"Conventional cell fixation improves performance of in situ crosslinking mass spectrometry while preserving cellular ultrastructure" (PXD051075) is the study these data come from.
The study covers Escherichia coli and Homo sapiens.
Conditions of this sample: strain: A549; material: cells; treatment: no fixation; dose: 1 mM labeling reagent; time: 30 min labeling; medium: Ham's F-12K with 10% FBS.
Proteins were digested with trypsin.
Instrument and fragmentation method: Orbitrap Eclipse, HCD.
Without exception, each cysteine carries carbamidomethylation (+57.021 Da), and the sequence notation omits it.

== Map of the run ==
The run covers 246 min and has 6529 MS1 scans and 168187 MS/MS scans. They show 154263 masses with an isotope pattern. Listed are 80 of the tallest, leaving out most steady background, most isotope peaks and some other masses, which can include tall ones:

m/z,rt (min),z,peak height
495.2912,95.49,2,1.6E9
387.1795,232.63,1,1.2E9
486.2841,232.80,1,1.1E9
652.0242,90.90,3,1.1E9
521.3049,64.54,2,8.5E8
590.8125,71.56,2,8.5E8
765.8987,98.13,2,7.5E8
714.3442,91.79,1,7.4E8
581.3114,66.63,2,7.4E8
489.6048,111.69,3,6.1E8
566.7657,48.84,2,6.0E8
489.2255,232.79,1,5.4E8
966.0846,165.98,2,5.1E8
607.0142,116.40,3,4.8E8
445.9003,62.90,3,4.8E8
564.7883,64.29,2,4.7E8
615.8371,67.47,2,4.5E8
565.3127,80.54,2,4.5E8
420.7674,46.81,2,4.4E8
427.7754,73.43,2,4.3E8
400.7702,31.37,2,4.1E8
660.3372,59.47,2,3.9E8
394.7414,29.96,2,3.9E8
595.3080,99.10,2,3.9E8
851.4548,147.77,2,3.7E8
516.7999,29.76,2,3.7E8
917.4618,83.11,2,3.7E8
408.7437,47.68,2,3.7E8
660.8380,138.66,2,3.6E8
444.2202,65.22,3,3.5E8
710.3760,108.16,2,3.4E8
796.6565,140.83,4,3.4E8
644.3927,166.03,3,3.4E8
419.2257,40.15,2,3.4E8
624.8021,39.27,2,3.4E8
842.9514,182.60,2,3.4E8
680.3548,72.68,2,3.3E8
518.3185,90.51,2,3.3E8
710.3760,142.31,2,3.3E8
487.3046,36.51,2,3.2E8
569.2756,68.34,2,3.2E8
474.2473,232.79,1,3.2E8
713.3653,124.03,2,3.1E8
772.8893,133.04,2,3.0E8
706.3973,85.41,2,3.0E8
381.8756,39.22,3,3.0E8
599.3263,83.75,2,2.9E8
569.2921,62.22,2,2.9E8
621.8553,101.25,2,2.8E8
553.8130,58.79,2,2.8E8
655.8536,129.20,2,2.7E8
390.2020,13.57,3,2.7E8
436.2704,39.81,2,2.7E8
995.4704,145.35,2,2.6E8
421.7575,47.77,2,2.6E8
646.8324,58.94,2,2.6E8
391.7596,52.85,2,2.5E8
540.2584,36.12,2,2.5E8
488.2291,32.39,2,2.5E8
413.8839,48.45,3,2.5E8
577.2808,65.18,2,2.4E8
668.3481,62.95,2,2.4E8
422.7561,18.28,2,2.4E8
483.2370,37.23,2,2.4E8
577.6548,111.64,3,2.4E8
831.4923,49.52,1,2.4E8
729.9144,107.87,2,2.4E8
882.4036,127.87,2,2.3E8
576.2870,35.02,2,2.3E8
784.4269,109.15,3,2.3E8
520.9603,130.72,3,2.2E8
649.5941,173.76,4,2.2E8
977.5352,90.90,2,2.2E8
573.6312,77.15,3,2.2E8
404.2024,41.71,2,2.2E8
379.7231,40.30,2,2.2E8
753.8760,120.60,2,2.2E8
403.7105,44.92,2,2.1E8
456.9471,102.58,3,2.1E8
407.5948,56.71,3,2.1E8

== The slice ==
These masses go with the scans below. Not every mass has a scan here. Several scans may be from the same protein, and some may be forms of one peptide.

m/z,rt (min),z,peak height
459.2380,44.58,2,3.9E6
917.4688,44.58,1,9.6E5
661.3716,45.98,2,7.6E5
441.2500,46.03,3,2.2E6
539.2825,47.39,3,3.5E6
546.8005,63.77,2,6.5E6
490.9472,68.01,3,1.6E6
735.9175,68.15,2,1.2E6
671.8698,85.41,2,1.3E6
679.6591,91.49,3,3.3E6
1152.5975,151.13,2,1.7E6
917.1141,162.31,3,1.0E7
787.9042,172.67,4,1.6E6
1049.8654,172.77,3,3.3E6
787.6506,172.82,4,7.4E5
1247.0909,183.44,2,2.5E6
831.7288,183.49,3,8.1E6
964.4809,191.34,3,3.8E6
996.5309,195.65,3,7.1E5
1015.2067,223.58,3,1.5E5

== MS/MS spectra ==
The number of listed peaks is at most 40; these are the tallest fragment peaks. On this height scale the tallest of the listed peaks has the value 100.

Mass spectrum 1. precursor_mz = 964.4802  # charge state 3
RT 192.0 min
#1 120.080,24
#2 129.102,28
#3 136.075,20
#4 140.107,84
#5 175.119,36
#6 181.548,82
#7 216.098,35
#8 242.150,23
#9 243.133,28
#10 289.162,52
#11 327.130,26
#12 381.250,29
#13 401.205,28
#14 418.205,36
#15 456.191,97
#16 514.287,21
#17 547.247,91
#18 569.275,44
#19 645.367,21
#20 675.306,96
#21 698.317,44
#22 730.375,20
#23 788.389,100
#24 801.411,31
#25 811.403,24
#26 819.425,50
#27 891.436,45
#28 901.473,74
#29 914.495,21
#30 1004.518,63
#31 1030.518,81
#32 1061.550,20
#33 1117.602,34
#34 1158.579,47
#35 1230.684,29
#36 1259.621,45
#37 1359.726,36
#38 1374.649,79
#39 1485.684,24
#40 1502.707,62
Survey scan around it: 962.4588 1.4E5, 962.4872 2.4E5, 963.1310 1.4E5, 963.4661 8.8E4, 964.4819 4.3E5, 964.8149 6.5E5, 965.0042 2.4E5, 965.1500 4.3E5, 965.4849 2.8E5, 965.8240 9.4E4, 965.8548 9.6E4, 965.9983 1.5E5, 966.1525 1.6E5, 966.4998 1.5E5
Peak identities: y1 +R (175.119); y2 +N (289.162); y3 +E (418.205); y4 +E (547.247); y5 +Q (675.306); y6 +L (788.389); y7 +L (901.473); y8 +E (1030.518); y9 +Q (1158.579); y10 +T (1259.621); y11 +D (1374.649); y12 +Q (1502.707); b4 (514.287); b7 +FSA (819.425); b9 +LE (1061.550); y12-NH3 (1485.684); b3-H2O (381.250); b6-H2O (730.375); b7-H2O (801.411); b8-H2O (914.495); internal SQ (216.098); internal QL (242.150); internal LE (243.133); internal TK[+56.0262]D (401.205); immonium F (120.080)
Best candidate: LTK[+56.0262]DFSALESQLQDTQELLQEENR, strong
Source protein: Myosin-9 (MYH9, P35579)

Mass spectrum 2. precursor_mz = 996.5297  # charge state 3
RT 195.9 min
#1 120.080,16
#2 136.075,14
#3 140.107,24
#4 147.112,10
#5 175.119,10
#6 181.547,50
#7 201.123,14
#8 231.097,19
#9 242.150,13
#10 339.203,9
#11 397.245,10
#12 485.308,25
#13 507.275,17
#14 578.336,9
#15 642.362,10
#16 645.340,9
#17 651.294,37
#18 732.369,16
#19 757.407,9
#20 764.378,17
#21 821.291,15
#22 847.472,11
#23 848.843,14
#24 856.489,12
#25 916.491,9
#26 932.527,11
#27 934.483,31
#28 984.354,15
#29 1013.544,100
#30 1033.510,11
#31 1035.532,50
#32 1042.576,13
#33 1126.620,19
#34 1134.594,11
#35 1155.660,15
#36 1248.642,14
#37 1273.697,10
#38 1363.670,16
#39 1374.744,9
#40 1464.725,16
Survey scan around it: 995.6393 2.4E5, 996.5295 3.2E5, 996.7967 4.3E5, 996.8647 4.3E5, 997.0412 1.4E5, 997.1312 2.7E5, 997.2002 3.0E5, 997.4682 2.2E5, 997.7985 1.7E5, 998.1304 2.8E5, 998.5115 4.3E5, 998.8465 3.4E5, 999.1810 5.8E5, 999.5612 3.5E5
Peak identities: y1 +K (147.112); y6 (651.294); y7 +L (764.378); y9 +GL (934.483); y10 +T (1035.532); y11 +V (1134.594); y12 +N (1248.642); y13 +D (1363.670); b2 +TE (231.097); b7 (757.407); b9 +TK[+56.0262] (1042.576); b10 +L (1155.660); b10²⁺ (578.336); b11²⁺ +Q (642.362)
Best candidate: TELADKVTK[+56.0262]LQVELDNVTGLLSQSDSK, strong
Source protein: Myosin-9 (MYH9, P35579)

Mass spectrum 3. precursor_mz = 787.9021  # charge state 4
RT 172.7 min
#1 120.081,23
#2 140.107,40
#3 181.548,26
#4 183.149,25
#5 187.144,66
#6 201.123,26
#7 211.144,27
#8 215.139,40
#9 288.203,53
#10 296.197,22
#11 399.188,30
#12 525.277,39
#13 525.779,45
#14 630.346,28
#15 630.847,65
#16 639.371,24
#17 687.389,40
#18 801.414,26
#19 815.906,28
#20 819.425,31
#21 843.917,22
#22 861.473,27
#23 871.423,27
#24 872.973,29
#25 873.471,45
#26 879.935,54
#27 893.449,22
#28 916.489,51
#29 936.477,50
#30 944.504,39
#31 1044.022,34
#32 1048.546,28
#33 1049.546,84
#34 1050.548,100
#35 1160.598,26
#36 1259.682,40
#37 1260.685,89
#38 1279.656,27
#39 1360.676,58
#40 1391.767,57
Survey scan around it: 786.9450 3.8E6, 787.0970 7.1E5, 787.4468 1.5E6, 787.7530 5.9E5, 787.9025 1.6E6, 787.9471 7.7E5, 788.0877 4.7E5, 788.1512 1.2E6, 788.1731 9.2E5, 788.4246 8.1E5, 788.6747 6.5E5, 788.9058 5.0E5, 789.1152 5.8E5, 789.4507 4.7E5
Peak identities: y13²⁺ (815.906); y14²⁺ +Q (879.935); y15²⁺ +L (936.477); y17²⁺ +SQ (1044.022); b2 +LT (215.139); b7 (819.425); y14-NH3²⁺ (871.423); b7-H2O (801.414); a2 (187.144); immonium F (120.081)
Best candidate: LTK[+56.0262]DFSALESQLQDTQELLQEENRQK at M+1, weak
Source protein: Myosin-9 (MYH9, P35579), if the peptide is right

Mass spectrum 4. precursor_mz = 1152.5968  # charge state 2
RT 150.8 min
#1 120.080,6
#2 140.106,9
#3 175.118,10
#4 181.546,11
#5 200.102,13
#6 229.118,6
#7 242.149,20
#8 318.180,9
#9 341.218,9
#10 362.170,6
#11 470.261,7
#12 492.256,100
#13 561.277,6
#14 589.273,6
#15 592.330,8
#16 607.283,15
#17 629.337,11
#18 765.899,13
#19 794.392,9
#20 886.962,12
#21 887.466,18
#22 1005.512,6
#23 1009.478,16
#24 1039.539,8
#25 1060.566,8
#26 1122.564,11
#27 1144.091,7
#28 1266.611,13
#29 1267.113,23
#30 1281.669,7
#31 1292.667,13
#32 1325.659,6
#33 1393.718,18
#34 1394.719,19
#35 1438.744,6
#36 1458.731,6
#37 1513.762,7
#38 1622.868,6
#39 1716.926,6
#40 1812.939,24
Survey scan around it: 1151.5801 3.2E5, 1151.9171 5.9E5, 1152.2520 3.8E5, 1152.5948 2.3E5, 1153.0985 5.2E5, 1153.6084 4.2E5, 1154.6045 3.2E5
Peak identities: y5 (592.330); y7 +SD (794.392); y9 +SQ (1009.478); y10 +L (1122.564); y12 +GL (1292.667); y13 +T (1393.718); b2 +LQ (242.149); b3 +V (341.218); b4 +E (470.261); p-NH3²⁺ (1144.091); y13 13C (1394.719)
Best candidate: LQVELDNVTGLLSQSDSK[+56.0262]SSK, very weak
Source protein: Myosin-9 (MYH9, P35579), if the peptide is right

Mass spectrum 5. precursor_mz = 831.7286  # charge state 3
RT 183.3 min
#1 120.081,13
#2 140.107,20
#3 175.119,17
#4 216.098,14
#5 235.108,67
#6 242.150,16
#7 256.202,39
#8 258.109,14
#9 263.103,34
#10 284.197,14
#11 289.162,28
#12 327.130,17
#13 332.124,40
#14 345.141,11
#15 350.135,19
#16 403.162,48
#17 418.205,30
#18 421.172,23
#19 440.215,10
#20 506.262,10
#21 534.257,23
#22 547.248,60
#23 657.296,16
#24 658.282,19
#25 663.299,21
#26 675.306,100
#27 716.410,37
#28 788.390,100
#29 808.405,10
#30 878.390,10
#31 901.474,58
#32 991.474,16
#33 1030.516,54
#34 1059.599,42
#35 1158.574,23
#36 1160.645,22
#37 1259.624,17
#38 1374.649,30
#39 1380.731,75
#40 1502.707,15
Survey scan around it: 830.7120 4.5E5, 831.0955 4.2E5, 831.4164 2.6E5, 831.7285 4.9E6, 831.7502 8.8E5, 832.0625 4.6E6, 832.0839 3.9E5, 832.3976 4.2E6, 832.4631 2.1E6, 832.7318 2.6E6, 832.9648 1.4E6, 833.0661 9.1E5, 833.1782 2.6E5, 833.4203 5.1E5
Relative to scan 1, this peptide measures about 398.25 Da lighter. Recurring here: scan 1's y5, y6, y7, y8, y9, y10, y11 and y12. Moved by the same mass: that scan's b7 to 421.172 (b4 here), b9 to 663.299 (b6 here).
Peak identities: y1 +R (175.119); y2 +N (289.162); y3 +E (418.205); y4 +E (547.248); y5 +Q (675.306); y6 +L (788.390); y7 +L (901.474); y8 +E (1030.516); y9 +Q (1158.574); y10 +T (1259.624); y11 +D (1374.649); y12 +Q (1502.707); y13²⁺ +L (808.405); b2 +DF (263.103); b3 +S (350.135); b4 +A (421.172); b5 +L (534.257); b6 +E (663.299); b8 +SQ (878.390); b9 +L (991.474); y5-H2O (657.296); y5-NH3 (658.282); b3-H2O (332.124); b4-H2O (403.162); a2 (235.108); a5 (506.262); internal SQ (216.098); internal QL (242.150); internal QE (258.109); internal ESQ-H2O (327.130); internal ESQ (345.141); immonium F (120.081)
Best candidate: DFSALESQLQDTQELLQEENR, very strong
Source protein: Myosin-9 (MYH9, P35579)

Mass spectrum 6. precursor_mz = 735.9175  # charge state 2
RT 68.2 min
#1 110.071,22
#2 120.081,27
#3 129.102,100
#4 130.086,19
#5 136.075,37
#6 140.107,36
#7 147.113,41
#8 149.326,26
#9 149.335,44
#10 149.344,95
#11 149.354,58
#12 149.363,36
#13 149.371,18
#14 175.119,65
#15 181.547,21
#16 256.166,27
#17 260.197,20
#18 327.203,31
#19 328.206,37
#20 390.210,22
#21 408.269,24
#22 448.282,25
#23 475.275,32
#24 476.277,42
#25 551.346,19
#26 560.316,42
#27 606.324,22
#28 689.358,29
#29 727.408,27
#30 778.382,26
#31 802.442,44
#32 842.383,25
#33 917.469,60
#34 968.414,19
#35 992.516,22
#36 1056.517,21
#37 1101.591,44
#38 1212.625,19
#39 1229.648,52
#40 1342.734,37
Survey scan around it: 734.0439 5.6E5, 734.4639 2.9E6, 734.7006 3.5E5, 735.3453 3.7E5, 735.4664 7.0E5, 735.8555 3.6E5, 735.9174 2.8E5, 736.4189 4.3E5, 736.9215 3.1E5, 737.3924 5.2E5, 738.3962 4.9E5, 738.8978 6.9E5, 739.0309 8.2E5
Peak identities: y1 +R (175.119); y3 +SQ (390.210); y5 +GL (560.316); y6 +E (689.358); y7 +L (802.442); y8 +D (917.469); y9 +K[+56.0262] (1101.591); y10 +Q (1229.648); y11 +L (1342.734); y10-NH3 (1212.625); y10-H2O²⁺ (606.324); p-NH3²⁺ (727.408)
Best candidate: KLQK[+56.0262]DLEGLSQR, strong
Source protein: Myosin-9 (MYH9, P35579)

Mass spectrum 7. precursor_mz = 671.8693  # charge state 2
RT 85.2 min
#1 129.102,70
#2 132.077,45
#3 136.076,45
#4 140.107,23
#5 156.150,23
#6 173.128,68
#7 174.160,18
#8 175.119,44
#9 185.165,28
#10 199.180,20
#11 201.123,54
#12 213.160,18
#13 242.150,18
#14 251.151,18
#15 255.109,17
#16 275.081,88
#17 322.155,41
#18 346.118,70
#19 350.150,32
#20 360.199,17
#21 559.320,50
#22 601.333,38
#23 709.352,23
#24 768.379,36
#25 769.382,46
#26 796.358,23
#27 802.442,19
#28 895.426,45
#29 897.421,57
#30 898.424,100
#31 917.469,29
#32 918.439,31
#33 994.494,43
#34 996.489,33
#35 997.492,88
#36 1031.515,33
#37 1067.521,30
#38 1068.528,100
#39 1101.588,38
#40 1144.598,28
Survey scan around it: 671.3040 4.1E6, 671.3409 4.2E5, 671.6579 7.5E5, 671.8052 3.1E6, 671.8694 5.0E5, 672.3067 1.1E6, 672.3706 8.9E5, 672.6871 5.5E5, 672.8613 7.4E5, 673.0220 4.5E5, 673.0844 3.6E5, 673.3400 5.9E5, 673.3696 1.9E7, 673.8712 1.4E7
Peak identities: y1 +R (175.119); y7 (802.442); y8 +D (917.469); y9 +K[+56.0262] (1101.588); b2 +LQ (242.150)
Best candidate: LQK[+56.0262]DLEGLSQR, weak
Source protein: Myosin-9 (MYH9, P35579), if the peptide is right

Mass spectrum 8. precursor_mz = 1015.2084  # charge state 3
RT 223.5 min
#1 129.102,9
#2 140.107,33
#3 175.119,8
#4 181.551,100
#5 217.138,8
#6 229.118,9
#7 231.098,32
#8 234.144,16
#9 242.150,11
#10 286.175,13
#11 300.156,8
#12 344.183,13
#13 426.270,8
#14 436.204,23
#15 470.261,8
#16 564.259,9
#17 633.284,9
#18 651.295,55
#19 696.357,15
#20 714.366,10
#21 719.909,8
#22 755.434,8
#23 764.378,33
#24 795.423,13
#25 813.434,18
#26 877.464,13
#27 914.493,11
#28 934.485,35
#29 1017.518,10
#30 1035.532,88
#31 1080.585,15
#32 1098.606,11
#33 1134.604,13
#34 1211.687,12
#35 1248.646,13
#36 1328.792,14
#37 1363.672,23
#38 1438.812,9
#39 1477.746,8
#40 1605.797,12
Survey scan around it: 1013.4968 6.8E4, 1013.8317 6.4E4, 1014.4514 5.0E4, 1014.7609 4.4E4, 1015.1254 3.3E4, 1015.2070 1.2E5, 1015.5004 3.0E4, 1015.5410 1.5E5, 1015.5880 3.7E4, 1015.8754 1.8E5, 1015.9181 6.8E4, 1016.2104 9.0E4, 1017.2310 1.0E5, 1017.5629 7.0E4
Relative to scan 2, this peptide measures about 56.04 Da heavier. The peaks in common include scan 2's b2, y6, y7, y9, y10, y11, y12 and y13. Moved by the same mass: scan 2's b7 to 813.434, b9 to 1098.606, b10 to 1211.687.
Peak identities: y2 +SK (234.144); y4 +SD (436.204); y5 +Q (564.259); y6 +S (651.295); y7 +L (764.378); y8 +L (877.464); y9 +G (934.485); y10 +T (1035.532); y11 +V (1134.604); y12 +N (1248.646); y13 +D (1363.672); y15 +EL (1605.797); b2 +TE (231.098); b3 +L (344.183); b6 +ADK[+56.0262] (714.366); b7 +V (813.434); b8 +T (914.493); b9 +K[+56.0262] (1098.606); b10 +L (1211.687); b12 +QV (1438.812); b12²⁺ (719.909); y1-H2O (129.102); y6-H2O (633.284); y10-H2O (1017.518); b6-H2O (696.357); b7-H2O (795.423); b9-H2O (1080.585); internal VE (229.118); internal LQ (242.150); internal TK[+56.0262] (286.175); internal DK[+56.0262] (300.156); internal K[+56.0262]LQ (426.270); internal ADK[+56.0262]V (470.261)
Best candidate: TELADK[+56.0262]VTK[+56.0262]LQVELDNVTGLLSQSDSK, strong
Source protein: Myosin-9 (MYH9, P35579)

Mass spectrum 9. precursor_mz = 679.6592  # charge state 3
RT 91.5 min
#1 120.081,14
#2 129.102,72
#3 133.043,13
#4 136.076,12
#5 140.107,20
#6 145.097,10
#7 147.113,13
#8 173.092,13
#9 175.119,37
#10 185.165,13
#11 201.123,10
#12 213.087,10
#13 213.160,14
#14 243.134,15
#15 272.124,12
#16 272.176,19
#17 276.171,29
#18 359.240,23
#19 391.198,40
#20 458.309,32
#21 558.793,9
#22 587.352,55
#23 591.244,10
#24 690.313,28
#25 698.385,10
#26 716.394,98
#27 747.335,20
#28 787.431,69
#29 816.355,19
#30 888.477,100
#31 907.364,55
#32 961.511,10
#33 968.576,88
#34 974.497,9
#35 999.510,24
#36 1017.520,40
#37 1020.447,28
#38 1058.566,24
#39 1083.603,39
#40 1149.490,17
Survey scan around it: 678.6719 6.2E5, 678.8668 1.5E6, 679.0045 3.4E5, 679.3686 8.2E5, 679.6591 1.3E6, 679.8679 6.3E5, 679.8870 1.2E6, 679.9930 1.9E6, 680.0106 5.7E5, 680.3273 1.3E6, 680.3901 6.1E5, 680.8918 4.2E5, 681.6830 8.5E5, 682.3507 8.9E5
Peak identities: y1 +R (175.119); y2 +K[+56.0262] (359.240); y3 +V (458.309); y4 +E (587.352); y5 +E (716.394); y6 +A (787.431); y7 +T (888.477); y8 +E (1017.520); b5 (591.244); b6 +V (690.313); b7 +G (747.335); b8 +C (907.364); b9 +L (1020.447); b10 +E (1149.490); y5-H2O (698.385); y8-H2O (999.510); internal TA-CO (145.097); internal TA (173.092); internal LE (243.134); immonium C(cam) (133.043)
Best candidate: KMEDSVGCLETAEEVK[+56.0262]R, strong
Source protein: Myosin-9 (MYH9, P35579)

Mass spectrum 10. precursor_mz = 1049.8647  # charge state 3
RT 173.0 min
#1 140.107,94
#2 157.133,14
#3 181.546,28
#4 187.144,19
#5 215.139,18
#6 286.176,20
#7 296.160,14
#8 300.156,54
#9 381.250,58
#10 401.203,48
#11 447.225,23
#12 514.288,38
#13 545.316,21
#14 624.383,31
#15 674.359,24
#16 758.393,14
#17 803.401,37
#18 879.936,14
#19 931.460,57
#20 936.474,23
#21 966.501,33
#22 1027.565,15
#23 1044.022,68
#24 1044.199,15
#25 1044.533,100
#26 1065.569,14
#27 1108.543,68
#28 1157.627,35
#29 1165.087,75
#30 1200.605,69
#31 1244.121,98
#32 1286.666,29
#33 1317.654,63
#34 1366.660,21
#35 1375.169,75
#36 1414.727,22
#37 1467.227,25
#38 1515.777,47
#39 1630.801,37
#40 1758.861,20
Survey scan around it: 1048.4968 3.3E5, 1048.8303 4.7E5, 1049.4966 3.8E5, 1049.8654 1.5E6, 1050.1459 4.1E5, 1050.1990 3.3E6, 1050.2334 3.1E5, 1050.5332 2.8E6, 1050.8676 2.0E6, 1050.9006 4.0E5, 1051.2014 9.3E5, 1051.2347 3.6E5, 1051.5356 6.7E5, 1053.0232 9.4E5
Compared with scan 1, this peptide measures about 256.15 Da heavier. The peaks in common include that scan's b4. Shifted by that mass: scan 1's y2 to 545.316 (y4 here), y3 to 674.359 (y5 here), y4 to 803.401 (y6 here), y5 to 931.460 (y7 here), y7 to 1157.627 (y9 here).
Peak identities: y4 (545.316); y5 +E (674.359); y6 +E (803.401); y7 +Q (931.460); y9 +LL (1157.627); y10 +E (1286.666); y11 +Q (1414.727); y12 +T (1515.777); y12²⁺ (758.393); y13 +D (1630.801); y14 +Q (1758.861); y14²⁺ (879.936); y15²⁺ +L (936.474); y17²⁺ +SQ (1044.022); y18²⁺ +E (1108.543); y19²⁺ +L (1165.087); y20²⁺ +A (1200.605); y21²⁺ +S (1244.121); y22²⁺ +F (1317.654); y23²⁺ +D (1375.169); y24²⁺ +K[+56.0262] (1467.227); b2 +LT (215.139); b4 +K[+56.0262]D (514.288); y23-NH3²⁺ (1366.660); b3-H2O (381.250); a2 (187.144); p-NH3³⁺ (1044.199); internal TK[+56.0262] (286.176); internal K[+56.0262]D (300.156); internal TK[+56.0262]D (401.203); internal K[+56.0262]DF (447.225)
Best candidate: LTK[+56.0262]DFSALESQLQDTQELLQEENRQK, strong
Source protein: Myosin-9 (MYH9, P35579)

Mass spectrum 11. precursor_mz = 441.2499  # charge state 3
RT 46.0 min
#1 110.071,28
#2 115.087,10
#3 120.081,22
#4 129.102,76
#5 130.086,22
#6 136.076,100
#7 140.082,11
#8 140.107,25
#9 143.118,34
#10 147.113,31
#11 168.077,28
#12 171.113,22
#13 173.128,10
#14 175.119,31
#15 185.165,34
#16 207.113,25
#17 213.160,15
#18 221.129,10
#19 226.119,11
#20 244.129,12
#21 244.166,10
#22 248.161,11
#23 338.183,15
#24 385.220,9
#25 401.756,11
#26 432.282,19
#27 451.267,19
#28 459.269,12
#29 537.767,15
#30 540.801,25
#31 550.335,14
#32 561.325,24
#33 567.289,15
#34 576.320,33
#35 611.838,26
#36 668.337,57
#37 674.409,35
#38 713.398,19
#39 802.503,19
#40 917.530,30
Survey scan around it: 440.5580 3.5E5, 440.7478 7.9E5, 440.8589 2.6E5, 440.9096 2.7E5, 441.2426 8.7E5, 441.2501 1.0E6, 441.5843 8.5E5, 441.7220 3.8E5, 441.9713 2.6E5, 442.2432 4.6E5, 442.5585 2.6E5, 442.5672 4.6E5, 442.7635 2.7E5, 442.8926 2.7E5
Peak identities: y1 +K (147.113); y2 +T (248.161); y3 +K[+56.0262] (432.282); y4 +E (561.325); y5 +L (674.409); y6 +K (802.503); y6²⁺ (401.756); y7 +D (917.530); y7²⁺ (459.269); y8²⁺ +Y (540.801); y9²⁺ +A (576.320); y10²⁺ +A (611.838); b2 +VA (171.113); y1-H2O (129.102); y1-NH3 (130.086); a2 (143.118); internal DK (244.129); immonium Y (136.076)
Best candidate: VAAYDKLEK[+56.0262]TK, strong
Source protein: Myosin-9 (MYH9, P35579)

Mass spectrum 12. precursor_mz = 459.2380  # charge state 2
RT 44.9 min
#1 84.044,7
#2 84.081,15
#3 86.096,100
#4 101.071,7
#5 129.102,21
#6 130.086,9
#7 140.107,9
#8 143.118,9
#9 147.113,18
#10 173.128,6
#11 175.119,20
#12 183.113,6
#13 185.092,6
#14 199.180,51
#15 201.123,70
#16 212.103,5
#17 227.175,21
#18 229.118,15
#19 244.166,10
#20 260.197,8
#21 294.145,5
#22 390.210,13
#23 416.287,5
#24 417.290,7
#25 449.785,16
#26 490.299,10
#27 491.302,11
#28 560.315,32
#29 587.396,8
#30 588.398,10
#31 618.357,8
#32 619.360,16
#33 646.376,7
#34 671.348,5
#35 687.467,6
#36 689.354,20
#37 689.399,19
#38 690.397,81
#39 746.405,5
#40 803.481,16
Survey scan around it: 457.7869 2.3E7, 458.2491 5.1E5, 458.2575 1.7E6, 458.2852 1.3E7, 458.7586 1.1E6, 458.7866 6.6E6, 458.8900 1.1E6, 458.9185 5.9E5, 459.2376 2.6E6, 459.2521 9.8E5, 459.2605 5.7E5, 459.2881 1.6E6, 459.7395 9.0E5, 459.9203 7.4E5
Against scan 6, this peptide measures about 553.36 Da lighter. The peaks in common include scan 6's y1, y3, y5 and y6.
Peak identities: y1 +R (175.119); y3 +SQ (390.210); y5 +GL (560.315); y6 +E (689.354); b2 +DL (229.118); y6-H2O (671.348); a2 (201.123); immonium E-H2O (84.044); immonium L/I (86.096); immonium Q (101.071)
Best candidate: DLEGLSQR, strong
Source protein: Myosin-9 (MYH9, P35579)

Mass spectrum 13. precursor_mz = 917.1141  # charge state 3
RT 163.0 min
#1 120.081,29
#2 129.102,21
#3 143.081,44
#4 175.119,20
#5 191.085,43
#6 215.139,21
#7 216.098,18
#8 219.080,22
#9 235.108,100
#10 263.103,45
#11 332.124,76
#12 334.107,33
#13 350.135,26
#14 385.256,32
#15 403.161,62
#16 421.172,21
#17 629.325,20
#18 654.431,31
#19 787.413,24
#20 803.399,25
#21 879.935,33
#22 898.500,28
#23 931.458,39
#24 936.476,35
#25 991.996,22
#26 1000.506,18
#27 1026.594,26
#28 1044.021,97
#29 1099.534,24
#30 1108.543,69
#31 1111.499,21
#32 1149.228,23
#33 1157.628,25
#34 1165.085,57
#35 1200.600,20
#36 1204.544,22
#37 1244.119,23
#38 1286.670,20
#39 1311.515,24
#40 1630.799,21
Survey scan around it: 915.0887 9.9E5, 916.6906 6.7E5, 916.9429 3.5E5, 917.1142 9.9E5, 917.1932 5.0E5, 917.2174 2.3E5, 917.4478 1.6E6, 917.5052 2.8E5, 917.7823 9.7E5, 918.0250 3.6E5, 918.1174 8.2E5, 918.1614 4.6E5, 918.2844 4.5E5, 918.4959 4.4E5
Against scan 5, the neutral mass is about 256.16 Da heavier. Recurring here: that scan's b2, b3 and b4. Shifted by that mass: that scan's y4 to 803.399 (y6 here), y5 to 931.458 (y7 here), y7 to 1157.628 (y9 here), y8 to 1286.670 (y10 here), y11 to 1630.799 (y13 here).
Peak identities: y6 (803.399); y7 +Q (931.458); y9 +LL (1157.628); y10 +E (1286.670); y13 +DTQ (1630.799); y14²⁺ +Q (879.935); y15²⁺ +L (936.476); y16²⁺ +Q (1000.506); y17²⁺ +S (1044.021); y18²⁺ +E (1108.543); y19²⁺ +L (1165.085); y20²⁺ +A (1200.600); y21²⁺ +S (1244.119); b2 +DF (263.103); b3 +S (350.135); b4 +A (421.172); y1-H2O (129.102); y16-NH3²⁺ (991.996); y18-H2O²⁺ (1099.534); b3-H2O (332.124); b4-H2O (403.161); a2 (235.108); internal SQ (216.098); immonium F (120.081)
Best candidate: DFSALESQLQDTQELLQEENRQK, very strong
Source protein: Myosin-9 (MYH9, P35579)
Probable co-eluting peptide: SMDFEEAERSEPTQALELTEDDIKEDGIVPLR, 4+, precursor 916.44. Ions: y1 (175.119); b2 (219.080); b3 (334.107); y3 (385.256); y6 (654.431); y8 (898.500); y9 (1026.594); b11 (1311.515)

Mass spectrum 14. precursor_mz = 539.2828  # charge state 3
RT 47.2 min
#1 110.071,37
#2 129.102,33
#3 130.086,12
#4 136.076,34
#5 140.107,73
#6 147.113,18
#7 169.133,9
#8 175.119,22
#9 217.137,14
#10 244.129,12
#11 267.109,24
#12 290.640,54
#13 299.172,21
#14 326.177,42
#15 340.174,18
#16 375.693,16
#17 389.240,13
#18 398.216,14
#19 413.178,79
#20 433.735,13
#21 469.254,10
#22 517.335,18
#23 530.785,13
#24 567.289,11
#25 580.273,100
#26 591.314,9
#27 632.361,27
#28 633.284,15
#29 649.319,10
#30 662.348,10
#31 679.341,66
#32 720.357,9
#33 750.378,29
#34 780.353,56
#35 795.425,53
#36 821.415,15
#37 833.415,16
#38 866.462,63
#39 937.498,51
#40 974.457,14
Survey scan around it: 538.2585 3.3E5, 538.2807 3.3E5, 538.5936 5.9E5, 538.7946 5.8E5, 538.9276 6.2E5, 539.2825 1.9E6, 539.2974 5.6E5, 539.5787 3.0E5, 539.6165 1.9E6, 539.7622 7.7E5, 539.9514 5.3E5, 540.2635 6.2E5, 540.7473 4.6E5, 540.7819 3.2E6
Peak identities: y1 +K (147.113); y3 +LE (389.240); y4 +K (517.335); y5 +D (632.361); y6 +Y (795.425); y6²⁺ (398.216); y7 +A (866.462); y7²⁺ (433.735); y8 +A (937.498); y8²⁺ (469.254); b2 +HE (267.109); b4 +EK[+56.0262] (580.273); b4²⁺ (290.640); b5 +V (679.341); b5²⁺ (340.174); b6 +A (750.378); b6²⁺ (375.693); b7 +A (821.415); y1-H2O (129.102); y1-NH3 (130.086); internal DK (244.129); immonium H (110.071); immonium Y (136.076)
Best candidate: HEEK[+56.0262]VAAYDKLEK, strong
Source protein: Myosin-9 (MYH9, P35579)

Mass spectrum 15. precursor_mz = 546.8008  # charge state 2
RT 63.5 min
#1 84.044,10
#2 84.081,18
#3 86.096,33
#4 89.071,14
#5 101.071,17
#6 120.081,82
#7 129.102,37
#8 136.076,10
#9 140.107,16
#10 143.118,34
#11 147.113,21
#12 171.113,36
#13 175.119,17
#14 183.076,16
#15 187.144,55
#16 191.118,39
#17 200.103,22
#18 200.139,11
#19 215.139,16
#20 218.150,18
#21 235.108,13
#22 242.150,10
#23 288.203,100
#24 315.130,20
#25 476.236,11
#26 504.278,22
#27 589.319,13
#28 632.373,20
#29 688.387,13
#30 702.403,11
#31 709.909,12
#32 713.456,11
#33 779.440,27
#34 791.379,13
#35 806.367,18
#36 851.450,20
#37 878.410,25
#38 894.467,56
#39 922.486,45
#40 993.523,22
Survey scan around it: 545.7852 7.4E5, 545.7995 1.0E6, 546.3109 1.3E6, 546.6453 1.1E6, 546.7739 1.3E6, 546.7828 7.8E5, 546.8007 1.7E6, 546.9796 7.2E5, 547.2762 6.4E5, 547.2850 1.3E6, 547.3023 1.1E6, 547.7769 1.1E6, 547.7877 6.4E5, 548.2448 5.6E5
Compared with scan 11, the neutral mass is about 229.14 Da lighter. Shared peaks include that scan's b2 and y1. Shifted by that mass: scan 11's y7 to 688.387 (y5 here).
Peak identities: y1 +K (147.113); y5 (688.387); y6 +Y (851.450); y7 +A (922.486); y8 +A (993.523); b2 +VA (171.113); b3 +A (242.150); y1-H2O (129.102); a2 (143.118); immonium E-H2O (84.044); immonium K-NH3 (84.081); immonium L/I (86.096); immonium Y (136.076)
Best candidate: VAAYDK[+56.0262]LEK, strong
Source protein: Myosin-9 (MYH9, P35579)

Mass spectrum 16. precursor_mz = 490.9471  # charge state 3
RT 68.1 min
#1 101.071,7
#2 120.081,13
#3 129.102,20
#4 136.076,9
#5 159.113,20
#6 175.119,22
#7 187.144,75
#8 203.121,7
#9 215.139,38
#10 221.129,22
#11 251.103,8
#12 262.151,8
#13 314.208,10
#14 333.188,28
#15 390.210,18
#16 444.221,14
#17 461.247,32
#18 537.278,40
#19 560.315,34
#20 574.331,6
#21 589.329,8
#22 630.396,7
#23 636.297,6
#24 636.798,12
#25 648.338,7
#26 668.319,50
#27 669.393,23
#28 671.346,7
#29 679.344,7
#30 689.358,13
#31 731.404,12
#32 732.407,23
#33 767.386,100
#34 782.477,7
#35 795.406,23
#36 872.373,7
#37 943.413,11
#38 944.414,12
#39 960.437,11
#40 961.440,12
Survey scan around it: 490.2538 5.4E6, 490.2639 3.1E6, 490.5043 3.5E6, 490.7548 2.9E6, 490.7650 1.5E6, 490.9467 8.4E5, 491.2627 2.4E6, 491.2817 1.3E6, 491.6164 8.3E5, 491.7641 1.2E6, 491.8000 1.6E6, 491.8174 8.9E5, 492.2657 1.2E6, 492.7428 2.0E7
Peak identities: y1 +R (175.119); y3 +SQ (390.210); y5 +GL (560.315); y6 +E (689.358); b5 (669.393); b6 +L (782.477); y6-H2O (671.346); immonium Q (101.071)
Best candidate: KLQK[+56.0262]DLEGLSQR, very weak / K[+56.0262]LQKDLEGLSQR, very weak
The site of the modification is ambiguous.
Source protein: Myosin-9 (MYH9, P35579), if the peptide is right

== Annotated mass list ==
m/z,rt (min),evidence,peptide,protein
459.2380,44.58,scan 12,DLEGLSQR,MYH9
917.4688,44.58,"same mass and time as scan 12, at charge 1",DLEGLSQR,MYH9
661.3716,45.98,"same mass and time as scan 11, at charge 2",VAAYDKLEK[+56.0262]TK,MYH9
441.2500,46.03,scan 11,VAAYDKLEK[+56.0262]TK,MYH9
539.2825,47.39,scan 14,HEEK[+56.0262]VAAYDKLEK,MYH9
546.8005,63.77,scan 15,VAAYDK[+56.0262]LEK,MYH9
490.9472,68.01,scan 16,KLQK[+56.0262]DLEGLSQR (only a guess),"MYH9, if the peptide is right"
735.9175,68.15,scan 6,KLQK[+56.0262]DLEGLSQR,MYH9
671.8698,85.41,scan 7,LQK[+56.0262]DLEGLSQR (only a guess),"MYH9, if the peptide is right"
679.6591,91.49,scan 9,KMEDSVGCLETAEEVK[+56.0262]R,MYH9
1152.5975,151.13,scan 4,LQVELDNVTGLLSQSDSK[+56.0262]SSK (only a guess),"MYH9, if the peptide is right"
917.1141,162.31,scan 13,DFSALESQLQDTQELLQEENRQK,MYH9
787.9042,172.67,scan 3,LTK[+56.0262]DFSALESQLQDTQELLQEENRQK at M+1 (only a guess),"MYH9, if the peptide is right"
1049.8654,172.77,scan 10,LTK[+56.0262]DFSALESQLQDTQELLQEENRQK,MYH9
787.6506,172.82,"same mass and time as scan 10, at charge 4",LTK[+56.0262]DFSALESQLQDTQELLQEENRQK,MYH9
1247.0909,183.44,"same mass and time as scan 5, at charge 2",DFSALESQLQDTQELLQEENR,MYH9
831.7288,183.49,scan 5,DFSALESQLQDTQELLQEENR,MYH9
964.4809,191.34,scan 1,LTK[+56.0262]DFSALESQLQDTQELLQEENR,MYH9
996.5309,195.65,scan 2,TELADKVTK[+56.0262]LQVELDNVTGLLSQSDSK,MYH9
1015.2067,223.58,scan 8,TELADK[+56.0262]VTK[+56.0262]LQVELDNVTGLLSQSDSK,MYH9

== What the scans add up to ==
- Scans 1, 2, 5, 6, 8, 9, 10, 11, 12, 13, 14 and 15: 11 peptides of Myosin-9 (MYH9, P35579). These scans cover residues 1269-1295, 1299-1324 and 1372-1415 of its 1960 residues. Scans 3, 4, 7 and 16 may belong here too.